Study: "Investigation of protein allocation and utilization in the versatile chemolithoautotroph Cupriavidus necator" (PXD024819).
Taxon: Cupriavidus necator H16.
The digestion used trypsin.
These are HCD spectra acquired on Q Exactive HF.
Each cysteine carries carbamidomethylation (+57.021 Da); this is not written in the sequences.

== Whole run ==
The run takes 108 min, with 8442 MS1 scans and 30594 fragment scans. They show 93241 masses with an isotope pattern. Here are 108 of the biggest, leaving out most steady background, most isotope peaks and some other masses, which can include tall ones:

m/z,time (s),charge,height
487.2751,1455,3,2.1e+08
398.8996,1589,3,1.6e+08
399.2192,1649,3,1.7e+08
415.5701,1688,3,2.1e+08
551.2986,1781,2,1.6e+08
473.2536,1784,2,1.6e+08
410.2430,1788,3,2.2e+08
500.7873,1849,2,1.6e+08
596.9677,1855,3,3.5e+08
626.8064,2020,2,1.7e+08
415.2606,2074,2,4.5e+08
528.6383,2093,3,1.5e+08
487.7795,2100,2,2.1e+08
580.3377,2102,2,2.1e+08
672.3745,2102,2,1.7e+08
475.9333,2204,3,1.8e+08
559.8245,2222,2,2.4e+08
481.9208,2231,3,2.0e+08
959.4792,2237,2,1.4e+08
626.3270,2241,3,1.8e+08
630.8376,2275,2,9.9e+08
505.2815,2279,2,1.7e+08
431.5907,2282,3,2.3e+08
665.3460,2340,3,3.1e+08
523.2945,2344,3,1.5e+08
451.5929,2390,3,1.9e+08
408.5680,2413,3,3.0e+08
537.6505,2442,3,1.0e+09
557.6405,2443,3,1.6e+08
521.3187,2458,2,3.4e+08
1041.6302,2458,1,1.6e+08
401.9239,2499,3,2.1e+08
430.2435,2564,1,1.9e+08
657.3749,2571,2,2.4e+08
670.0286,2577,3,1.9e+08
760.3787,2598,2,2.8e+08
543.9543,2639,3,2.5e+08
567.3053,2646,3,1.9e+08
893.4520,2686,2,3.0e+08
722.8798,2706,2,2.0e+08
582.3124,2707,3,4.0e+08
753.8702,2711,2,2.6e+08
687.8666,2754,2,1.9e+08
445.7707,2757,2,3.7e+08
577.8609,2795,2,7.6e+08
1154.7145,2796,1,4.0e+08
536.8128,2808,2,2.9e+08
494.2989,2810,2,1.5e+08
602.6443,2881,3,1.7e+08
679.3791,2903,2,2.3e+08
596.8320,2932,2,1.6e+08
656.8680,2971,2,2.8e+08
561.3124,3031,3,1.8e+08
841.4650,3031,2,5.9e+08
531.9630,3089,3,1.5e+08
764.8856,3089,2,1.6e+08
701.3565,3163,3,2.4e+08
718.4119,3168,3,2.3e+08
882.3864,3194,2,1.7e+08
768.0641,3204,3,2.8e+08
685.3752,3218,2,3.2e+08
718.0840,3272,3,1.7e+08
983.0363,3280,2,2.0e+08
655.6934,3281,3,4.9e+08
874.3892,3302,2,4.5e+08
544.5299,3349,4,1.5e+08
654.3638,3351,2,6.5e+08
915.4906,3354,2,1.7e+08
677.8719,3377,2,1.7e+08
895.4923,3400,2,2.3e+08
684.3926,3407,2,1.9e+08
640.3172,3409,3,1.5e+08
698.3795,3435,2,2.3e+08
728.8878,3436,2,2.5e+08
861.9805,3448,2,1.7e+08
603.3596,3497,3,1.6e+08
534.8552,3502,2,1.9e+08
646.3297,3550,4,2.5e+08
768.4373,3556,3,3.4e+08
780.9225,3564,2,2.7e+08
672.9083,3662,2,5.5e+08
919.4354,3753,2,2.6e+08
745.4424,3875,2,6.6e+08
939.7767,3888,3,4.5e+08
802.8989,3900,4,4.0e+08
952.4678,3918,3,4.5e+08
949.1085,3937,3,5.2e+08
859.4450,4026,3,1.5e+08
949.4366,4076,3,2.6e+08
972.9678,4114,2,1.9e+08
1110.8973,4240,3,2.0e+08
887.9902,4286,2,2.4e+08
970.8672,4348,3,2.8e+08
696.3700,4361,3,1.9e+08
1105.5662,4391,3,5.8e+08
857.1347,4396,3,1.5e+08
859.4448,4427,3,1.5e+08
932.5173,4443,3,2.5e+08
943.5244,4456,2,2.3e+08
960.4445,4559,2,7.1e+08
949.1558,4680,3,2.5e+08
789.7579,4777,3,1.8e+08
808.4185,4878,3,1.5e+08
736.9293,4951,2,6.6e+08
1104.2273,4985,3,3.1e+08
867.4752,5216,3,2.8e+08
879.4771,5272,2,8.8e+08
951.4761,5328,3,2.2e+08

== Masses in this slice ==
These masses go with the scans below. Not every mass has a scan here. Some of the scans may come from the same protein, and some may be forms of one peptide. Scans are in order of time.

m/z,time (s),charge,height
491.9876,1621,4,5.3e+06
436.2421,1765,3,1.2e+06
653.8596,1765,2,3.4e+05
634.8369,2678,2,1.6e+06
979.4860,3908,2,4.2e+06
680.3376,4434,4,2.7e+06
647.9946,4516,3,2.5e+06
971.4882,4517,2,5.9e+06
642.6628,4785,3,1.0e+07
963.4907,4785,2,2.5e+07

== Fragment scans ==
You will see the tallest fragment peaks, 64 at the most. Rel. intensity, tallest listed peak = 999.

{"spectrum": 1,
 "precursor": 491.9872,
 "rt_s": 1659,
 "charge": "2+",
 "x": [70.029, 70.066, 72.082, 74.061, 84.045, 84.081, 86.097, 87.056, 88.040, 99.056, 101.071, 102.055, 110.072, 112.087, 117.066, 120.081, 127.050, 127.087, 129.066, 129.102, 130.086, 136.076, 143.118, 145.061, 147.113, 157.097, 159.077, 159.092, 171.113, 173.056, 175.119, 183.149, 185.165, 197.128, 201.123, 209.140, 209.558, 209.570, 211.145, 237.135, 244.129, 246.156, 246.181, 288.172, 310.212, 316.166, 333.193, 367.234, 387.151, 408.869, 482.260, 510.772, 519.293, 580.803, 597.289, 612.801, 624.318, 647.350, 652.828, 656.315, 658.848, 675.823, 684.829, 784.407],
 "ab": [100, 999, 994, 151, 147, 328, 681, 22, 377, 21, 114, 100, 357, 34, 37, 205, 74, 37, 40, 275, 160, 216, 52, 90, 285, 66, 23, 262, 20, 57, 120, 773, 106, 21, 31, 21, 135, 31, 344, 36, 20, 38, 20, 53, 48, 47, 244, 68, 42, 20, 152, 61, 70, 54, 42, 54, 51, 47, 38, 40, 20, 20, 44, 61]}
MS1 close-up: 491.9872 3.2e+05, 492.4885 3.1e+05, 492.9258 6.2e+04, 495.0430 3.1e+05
Putative IDs: unknown

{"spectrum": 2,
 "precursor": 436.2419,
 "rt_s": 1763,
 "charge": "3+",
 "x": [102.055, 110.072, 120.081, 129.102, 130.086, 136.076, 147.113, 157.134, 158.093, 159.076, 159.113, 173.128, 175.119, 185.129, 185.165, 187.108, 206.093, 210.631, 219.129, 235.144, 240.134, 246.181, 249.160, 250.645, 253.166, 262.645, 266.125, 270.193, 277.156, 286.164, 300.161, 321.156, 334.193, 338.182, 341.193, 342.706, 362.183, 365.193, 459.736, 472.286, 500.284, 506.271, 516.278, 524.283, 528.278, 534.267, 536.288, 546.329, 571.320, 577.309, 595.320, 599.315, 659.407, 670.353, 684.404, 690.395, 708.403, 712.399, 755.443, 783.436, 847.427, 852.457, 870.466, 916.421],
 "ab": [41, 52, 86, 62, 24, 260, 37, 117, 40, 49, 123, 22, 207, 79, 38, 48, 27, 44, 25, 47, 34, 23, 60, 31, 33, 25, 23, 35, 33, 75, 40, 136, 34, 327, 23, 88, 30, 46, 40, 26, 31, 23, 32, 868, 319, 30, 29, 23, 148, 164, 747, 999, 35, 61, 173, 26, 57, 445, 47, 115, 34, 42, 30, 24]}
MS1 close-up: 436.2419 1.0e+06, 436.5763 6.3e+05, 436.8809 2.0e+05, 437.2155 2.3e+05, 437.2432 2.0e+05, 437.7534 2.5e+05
Putative IDs:
  LREEALASVYR (99%)
Protein: GntR family transcriptional regulator (H16_A3591, Q0K5S2)
Annotation: 102.055 imm. E | 136.076 imm. Y | 157.134 AL-CO internal | 158.093 y1-NH3 | 159.076 AS internal | 159.113 SV-CO internal | 175.119 y1 | 185.129 AL internal | 187.108 SV internal | 219.129 y3++ | 253.166 b2-NH3 | 262.645 y4++ | 270.193 b2 | 300.161 b5++ | 321.156 y2-NH3 | 338.182 y2 | 500.284 a4 | 506.271 y4-H2O | 524.283 y4 | 528.278 b4 | 571.320 a5 | 577.309 y5-H2O | 595.320 y5 | 599.315 b5 | 684.404 a6 | 690.395 y6-H2O | 708.403 y6 | 712.399 b6 | 755.443 a7 | 783.436 b7 | 852.457 b8-H2O | 870.466 b8

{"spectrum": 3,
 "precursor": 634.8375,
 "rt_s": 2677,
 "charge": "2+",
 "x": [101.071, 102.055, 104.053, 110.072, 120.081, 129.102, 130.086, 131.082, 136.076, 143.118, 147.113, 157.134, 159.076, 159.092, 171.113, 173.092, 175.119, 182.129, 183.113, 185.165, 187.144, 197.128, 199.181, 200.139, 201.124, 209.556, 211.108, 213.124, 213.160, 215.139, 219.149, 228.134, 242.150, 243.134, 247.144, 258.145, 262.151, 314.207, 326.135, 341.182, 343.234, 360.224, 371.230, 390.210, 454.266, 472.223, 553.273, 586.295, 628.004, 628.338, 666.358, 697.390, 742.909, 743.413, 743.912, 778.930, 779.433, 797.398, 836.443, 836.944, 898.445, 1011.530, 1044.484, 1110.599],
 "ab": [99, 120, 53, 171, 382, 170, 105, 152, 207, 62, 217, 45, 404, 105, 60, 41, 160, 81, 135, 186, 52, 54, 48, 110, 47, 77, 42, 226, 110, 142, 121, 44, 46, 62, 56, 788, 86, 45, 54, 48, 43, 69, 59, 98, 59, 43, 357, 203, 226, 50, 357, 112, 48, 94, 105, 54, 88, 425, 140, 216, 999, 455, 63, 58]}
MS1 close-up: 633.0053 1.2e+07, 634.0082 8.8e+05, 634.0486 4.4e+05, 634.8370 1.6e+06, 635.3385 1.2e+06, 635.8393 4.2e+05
Putative IDs:
  SAVITMLYQSR (99%)
Protein: GntR family transcriptional regulator (H16_A3591, Q0K5S2)
Annotation: 101.071 imm. Q | 104.053 imm. M | 131.082 a2 | 136.076 imm. Y | 143.118 AV-CO internal | 159.076 b2 | 171.113 AV internal | 175.119 y1 | 185.165 VI-CO internal | 187.144 IT-CO internal | 197.128 IT-H2O internal | 213.160 VI internal | 215.139 IT internal | 258.145 b3 | 262.151 y2 | 314.207 VIT internal | 343.234 a4 | 371.230 b4 | 390.210 y3 | 454.266 b5-H2O | 553.273 y4 | 666.358 y5 | 797.398 y6 | 898.445 y7 | 1011.530 y8 | 1110.599 y9

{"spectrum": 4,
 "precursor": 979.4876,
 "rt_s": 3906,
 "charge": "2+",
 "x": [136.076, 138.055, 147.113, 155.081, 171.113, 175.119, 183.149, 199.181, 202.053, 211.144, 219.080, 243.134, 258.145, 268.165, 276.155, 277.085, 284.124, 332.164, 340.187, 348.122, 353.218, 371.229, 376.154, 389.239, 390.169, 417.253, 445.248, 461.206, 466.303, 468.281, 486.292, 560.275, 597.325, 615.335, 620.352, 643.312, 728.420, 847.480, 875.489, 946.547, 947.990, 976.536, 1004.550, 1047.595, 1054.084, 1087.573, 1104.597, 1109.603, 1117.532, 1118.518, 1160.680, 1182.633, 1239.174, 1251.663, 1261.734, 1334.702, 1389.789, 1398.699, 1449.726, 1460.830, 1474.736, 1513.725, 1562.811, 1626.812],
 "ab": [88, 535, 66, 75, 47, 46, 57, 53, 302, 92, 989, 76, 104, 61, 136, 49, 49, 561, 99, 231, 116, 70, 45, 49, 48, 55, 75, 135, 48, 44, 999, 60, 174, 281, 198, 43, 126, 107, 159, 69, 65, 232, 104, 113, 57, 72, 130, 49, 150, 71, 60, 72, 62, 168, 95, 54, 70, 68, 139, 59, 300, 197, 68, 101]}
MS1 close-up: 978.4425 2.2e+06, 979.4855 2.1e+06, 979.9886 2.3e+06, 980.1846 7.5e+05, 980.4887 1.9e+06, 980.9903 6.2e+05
Putative IDs:
  AM[+15.9949]ILDM[+15.9949]FQTFIEPLEK (99%)
Protein: Putative phosphoenolpyruvate synthase regulatory protein (H16_A2039, Q0KA32)
Annotation: 147.113 y1 | 155.081 b2-CH4SO | 183.149 PL-CO internal | 211.144 PL internal | 219.080 b2 | 243.134 IE internal | 258.145 y2-H2O | 268.165 b3-CH4SO | 276.155 y2 | 332.164 b3 | 340.187 IEP internal | 371.229 y3-H2O | 376.154 LDM[+15.9949] internal | 389.239 y3 | 417.253 a4 | 445.248 b4 | 468.281 y4-H2O | 486.292 y4 | 560.275 b5 | 597.325 y5-H2O | 615.335 y5 | 643.312 b6-CH4SO | 728.420 y6 | 875.489 y7 | 976.536 y8 | 1087.573 y9-NH3 | 1104.597 y9 | 1251.663 y10 | 1334.702 y11-CH4SO | 1398.699 y11 | 1449.726 y12-CH4SO | 1513.725 y12 | 1562.811 y13-CH4SO | 1626.812 y13

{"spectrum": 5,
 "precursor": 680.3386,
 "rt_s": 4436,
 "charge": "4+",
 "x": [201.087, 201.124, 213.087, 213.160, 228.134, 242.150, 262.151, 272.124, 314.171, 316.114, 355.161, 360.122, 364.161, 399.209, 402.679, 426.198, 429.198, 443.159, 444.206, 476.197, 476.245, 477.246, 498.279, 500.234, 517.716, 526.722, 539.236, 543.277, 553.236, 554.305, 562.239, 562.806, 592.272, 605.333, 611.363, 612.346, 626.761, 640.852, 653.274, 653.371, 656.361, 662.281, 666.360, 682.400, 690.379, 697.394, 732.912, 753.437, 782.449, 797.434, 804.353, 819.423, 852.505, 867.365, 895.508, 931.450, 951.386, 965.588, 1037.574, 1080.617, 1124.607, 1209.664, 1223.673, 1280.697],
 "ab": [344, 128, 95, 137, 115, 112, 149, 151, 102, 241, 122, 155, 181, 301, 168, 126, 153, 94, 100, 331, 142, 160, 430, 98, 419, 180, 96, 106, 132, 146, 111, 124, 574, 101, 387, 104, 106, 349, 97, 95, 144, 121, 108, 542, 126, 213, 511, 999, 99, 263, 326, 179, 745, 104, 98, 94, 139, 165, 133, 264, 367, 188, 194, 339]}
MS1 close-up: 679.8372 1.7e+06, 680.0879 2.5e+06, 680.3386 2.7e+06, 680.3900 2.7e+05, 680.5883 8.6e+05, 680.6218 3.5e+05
Putative IDs:
  PEHIDPDM[+15.9949]TAEAIAEDIVAAIVSHR selected as M+2 (99%)
Protein: GntR family transcriptional regulator (H16_A3591, Q0K5S2)
Annotation: 201.087 AE internal | 213.087 DP internal | 213.160 IV internal | 242.150 VAA internal | 272.124 AEA internal | 314.171 EAI internal | 316.114 AED internal | 360.122 PDM[+15.9949] internal | 364.161 b3 | 399.209 y3 | 402.679 b7++ | 429.198 IAED internal | 476.197 b8++ | 477.246 b4 | 498.279 y4 | 517.716 b9-H2O++ | 526.722 b9++ | 553.236 b10-H2O++ | 562.239 b10++ | 592.272 b5 | 605.333 y11++ | 611.363 y5 | 626.761 b11++ | 640.852 y12++ | 653.274 b12-H2O++ | 662.281 b12++ | 682.400 y6 | 697.394 y13++ | 732.912 y14++ | 753.437 y7 | 797.434 y15++ | 804.353 b7 | 852.505 y8 | 867.365 b16-H2O++ | 951.386 b8 | 965.588 y9 | 1080.617 y10 | 1209.664 y11 | 1280.697 y12

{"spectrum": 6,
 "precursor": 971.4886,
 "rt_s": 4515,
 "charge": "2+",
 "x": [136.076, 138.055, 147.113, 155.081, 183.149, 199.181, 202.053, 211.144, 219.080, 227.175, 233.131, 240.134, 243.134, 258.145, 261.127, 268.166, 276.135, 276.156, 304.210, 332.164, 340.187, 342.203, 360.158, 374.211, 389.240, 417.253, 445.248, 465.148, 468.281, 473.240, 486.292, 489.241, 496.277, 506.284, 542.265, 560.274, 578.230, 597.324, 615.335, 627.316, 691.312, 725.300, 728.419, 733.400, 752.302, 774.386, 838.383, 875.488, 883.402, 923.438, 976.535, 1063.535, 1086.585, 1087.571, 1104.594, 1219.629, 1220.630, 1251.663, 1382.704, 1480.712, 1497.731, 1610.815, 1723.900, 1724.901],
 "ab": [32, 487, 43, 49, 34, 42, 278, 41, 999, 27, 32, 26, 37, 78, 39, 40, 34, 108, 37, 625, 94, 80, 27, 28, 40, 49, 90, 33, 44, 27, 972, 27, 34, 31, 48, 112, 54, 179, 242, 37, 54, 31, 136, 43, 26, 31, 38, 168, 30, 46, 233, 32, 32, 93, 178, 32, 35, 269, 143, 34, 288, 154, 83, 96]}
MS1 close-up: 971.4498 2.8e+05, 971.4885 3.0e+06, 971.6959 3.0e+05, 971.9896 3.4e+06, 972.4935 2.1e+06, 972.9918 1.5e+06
Against scan 4, this peptide measures about 16.00 Da lighter. The peaks in common include scan 4's y3, y4, y5, y6, y7, y8, y9 and y10. Shifted by that mass: scan 4's y11 to 1382.704, y12 to 1497.731, y13 to 1610.815.
Putative IDs:
  AM[+15.9949]ILDMFQTFIEPLEK (99%)
Protein: Putative phosphoenolpyruvate synthase regulatory protein (H16_A2039, Q0KA32)
Annotation: 147.113 y1 | 155.081 b2-CH4SO | 183.149 PL-CO internal | 199.181 IL-CO internal | 211.144 PL internal | 219.080 b2 | 227.175 IL internal | 233.131 M[+15.9949]I-CO internal | 243.134 IE internal | 258.145 y2-H2O | 261.127 M[+15.9949]I internal | 268.166 b3-CH4SO | 276.135 FQ internal | 276.156 y2 | 332.164 b3 | 340.187 IEP internal | 342.203 ILD internal | 360.158 LDM internal | 374.211 M[+15.9949]IL internal | 389.240 y3 | 417.253 a4 | 445.248 b4 | 468.281 y4-H2O | 473.240 ILDM internal | 486.292 y4 | 489.241 M[+15.9949]ILD internal | 496.277 b5-CH4SO | 542.265 b5-H2O | 560.274 b5 | 597.324 y5-H2O | 615.335 y5 | 627.316 b6-CH4SO | 691.312 b6 | 728.419 y6 | 774.386 b7-CH4SO | 838.383 b7 | 875.488 y7 | 976.535 y8 | 1086.585 y9-H2O | 1087.571 y9-NH3 | 1104.594 y9 | 1251.663 y10 | 1382.704 y11 | 1480.712 y12-NH3 | 1497.731 y12 | 1610.815 y13 | 1723.900 y14 | 1724.901 y14 isotope

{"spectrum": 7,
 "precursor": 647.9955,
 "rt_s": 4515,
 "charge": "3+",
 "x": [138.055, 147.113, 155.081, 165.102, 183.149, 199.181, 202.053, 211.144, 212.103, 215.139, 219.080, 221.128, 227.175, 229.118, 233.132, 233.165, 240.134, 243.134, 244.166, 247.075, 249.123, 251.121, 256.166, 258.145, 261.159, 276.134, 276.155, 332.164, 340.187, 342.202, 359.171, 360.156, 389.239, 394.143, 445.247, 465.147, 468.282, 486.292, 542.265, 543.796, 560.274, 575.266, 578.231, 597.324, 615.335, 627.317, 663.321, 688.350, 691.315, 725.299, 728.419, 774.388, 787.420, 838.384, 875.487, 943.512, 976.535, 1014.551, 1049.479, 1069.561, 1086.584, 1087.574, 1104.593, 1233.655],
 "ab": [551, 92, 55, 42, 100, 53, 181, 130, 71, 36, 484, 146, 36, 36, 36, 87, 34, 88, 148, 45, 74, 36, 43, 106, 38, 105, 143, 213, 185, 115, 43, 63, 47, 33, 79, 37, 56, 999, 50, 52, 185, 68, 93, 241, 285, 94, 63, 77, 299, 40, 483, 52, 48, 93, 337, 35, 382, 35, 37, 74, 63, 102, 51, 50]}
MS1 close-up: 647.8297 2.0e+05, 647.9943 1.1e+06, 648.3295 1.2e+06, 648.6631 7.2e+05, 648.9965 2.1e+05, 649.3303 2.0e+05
The same neutral mass as scan 6, at another charge and at about the same time. The peaks in common include scan 6's y2, y3, y4, y5, y6, y7, y8 and y9.
Putative IDs:
  AM[+15.9949]ILDMFQTFIEPLEK (99%)
Protein: Putative phosphoenolpyruvate synthase regulatory protein (H16_A2039, Q0KA32)
Annotation: 147.113 y1 | 155.081 b2-CH4SO | 183.149 PL-CO internal | 199.181 IL-CO internal | 211.144 PL internal | 215.139 IE-CO internal | 219.080 b2 | 221.128 TF-CO internal | 227.175 IL internal | 229.118 LD internal | 233.165 FI-CO internal | 243.134 IE internal | 247.075 DM internal | 249.123 TF internal | 258.145 y2-H2O | 261.159 FI internal | 276.134 FQ internal | 276.155 y2 | 332.164 b3 | 340.187 IEP internal | 342.202 ILD internal | 360.156 LDM internal | 389.239 y3 | 394.143 DMF internal | 445.247 b4 | 468.282 y4-H2O | 486.292 y4 | 542.265 b5-H2O | 543.796 y9-H2O++ | 560.274 b5 | 597.324 y5-H2O | 615.335 y5 | 627.317 b6-CH4SO | 663.321 a6 | 691.315 b6 | 728.419 y6 | 774.388 b7-CH4SO | 838.384 b7 | 875.487 y7 | 976.535 y8 | 1049.479 b9-H2O | 1086.584 y9-H2O | 1087.574 y9-NH3 | 1104.593 y9 | 1233.655 y10-H2O
Probably co-isolated: GVVMELEDCAFPLLAGVVITDDPK, charge 4, m/z 647.83; its peaks: 244.166 y2 | 256.166 b3 | 575.266 y5 | 688.350 y6 | 787.420 y7 | 943.512 y9 | 1014.551 y10

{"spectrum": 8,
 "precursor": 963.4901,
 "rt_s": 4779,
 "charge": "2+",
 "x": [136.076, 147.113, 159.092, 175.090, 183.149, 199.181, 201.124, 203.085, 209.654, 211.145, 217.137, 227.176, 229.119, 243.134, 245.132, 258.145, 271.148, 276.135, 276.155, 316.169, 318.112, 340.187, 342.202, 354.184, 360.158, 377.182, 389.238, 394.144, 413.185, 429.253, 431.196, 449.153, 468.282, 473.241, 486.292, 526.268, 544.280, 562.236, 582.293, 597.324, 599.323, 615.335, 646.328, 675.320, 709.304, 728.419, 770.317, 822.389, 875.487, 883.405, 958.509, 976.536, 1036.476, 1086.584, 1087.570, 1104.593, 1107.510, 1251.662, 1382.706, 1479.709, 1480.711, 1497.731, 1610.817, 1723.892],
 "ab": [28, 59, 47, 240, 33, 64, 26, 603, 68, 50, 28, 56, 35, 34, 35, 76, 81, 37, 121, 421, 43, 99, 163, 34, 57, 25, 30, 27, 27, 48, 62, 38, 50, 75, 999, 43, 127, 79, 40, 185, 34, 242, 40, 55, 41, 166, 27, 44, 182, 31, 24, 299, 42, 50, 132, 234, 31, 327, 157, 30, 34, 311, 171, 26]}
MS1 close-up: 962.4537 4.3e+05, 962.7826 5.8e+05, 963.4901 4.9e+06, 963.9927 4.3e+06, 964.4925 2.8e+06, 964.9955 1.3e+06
Compared with scan 6, the neutral mass is about 16.00 Da lighter. Recurring here: that scan's y7, y8, y9, y10, y11, y12, y13 and y14. Shifted by that mass: that scan's b2 to 203.085, b3 to 316.169, b4 to 429.253, b5 to 544.280, b6 to 675.320.
Putative IDs:
  AMILDMFQTFIEPLEK (99%)
Protein: Putative phosphoenolpyruvate synthase regulatory protein (H16_A2039, Q0KA32)
Annotation: 147.113 y1 | 175.090 a2 | 183.149 PL-CO internal | 199.181 IL-CO internal | 201.124 LD-CO internal | 203.085 b2 | 211.145 PL internal | 217.137 MI-CO internal | 227.176 IL internal | 229.119 LD internal | 243.134 IE internal | 245.132 MI internal | 258.145 y2-H2O | 276.135 FQ internal | 276.155 y2 | 316.169 b3 | 340.187 IEP internal | 342.202 ILD internal | 360.158 LDM internal | 377.182 FQT internal | 389.238 y3 | 394.144 DMF internal | 429.253 b4 | 468.282 y4-H2O | 473.241 MILD internal | 486.292 y4 | 526.268 b5-H2O | 544.280 b5 | 597.324 y5-H2O | 615.335 y5 | 675.320 b6 | 728.419 y6 | 822.389 b7 | 875.487 y7 | 976.536 y8 | 1086.584 y9-H2O | 1087.570 y9-NH3 | 1104.593 y9 | 1251.662 y10 | 1382.706 y11 | 1479.709 y12-H2O | 1480.711 y12-NH3 | 1497.731 y12 | 1610.817 y13 | 1723.892 y14

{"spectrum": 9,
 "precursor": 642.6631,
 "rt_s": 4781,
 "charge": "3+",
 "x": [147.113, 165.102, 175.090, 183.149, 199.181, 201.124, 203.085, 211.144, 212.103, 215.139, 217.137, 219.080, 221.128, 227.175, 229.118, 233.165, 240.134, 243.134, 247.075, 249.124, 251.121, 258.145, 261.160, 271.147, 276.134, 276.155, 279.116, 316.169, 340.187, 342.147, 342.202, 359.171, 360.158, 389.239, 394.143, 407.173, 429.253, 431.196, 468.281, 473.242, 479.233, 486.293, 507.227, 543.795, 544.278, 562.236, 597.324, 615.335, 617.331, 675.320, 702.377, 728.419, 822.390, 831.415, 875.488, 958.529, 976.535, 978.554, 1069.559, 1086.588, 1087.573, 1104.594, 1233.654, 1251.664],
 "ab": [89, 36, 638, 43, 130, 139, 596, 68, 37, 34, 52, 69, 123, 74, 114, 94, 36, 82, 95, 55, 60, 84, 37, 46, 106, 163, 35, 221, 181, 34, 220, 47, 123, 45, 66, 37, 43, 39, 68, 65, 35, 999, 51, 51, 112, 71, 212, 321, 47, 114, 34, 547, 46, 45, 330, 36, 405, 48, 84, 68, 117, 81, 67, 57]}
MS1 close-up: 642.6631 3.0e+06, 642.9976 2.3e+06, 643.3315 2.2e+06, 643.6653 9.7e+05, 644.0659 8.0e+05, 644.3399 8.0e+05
The same neutral mass as scan 8, at another charge and at about the same time. Shared peaks include that scan's y3, y4, y5, y6, y7, y8, y9 and y10.
Putative IDs:
  AMILDMFQTFIEPLEK (99%)
Protein: Putative phosphoenolpyruvate synthase regulatory protein (H16_A2039, Q0KA32)
Annotation: 147.113 y1 | 175.090 a2 | 183.149 PL-CO internal | 199.181 IL-CO internal | 201.124 LD-CO internal | 203.085 b2 | 211.144 PL internal | 215.139 IE-CO internal | 219.080 DM-CO internal | 221.128 TF-CO internal | 227.175 IL internal | 229.118 LD internal | 233.165 FI-CO internal | 243.134 IE internal | 247.075 DM internal | 249.124 TF internal | 251.121 MF-CO internal | 258.145 y2-H2O | 261.160 FI internal | 276.134 FQ internal | 276.155 y2 | 279.116 MF internal | 316.169 b3 | 340.187 IEP internal | 342.202 ILD internal | 360.158 LDM internal | 389.239 y3 | 394.143 DMF internal | 407.173 MFQ internal | 429.253 b4 | 468.281 y4-H2O | 473.242 MILD internal | 486.293 y4 | 507.227 LDMF internal | 543.795 y9-H2O++ | 544.278 b5 | 597.324 y5-H2O | 615.335 y5 | 617.331 y10-H2O++ | 675.320 b6 | 728.419 y6 | 822.390 b7 | 875.488 y7 | 958.529 y8-H2O | 976.535 y8 | 1086.588 y9-H2O | 1087.573 y9-NH3 | 1104.594 y9 | 1233.654 y10-H2O | 1251.664 y10

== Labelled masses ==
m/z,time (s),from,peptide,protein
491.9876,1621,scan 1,unknown,-
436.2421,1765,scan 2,LREEALASVYR,GntR family transcriptional regulator (Q0K5S2)
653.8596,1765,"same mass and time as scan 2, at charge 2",LREEALASVYR,GntR family transcriptional regulator (Q0K5S2)
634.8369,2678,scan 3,SAVITMLYQSR,GntR family transcriptional regulator (Q0K5S2)
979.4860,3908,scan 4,AM[+15.9949]ILDM[+15.9949]FQTFIEPLEK,H16_A2039
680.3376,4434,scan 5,PEHIDPDM[+15.9949]TAEAIAEDIVAAIVSHR selected as M+2,GntR family transcriptional regulator (Q0K5S2)
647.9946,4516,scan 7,AM[+15.9949]ILDMFQTFIEPLEK,H16_A2039
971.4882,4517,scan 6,AM[+15.9949]ILDMFQTFIEPLEK,H16_A2039
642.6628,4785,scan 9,AMILDMFQTFIEPLEK,H16_A2039
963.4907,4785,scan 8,AMILDMFQTFIEPLEK,H16_A2039

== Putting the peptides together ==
- Scans 2, 3 and 5: 3 peptides of GntR family transcriptional regulator (H16_A3591, Q0K5S2). These scans cover residues 2-26, 33-43 and 160-170 of its 230 residues.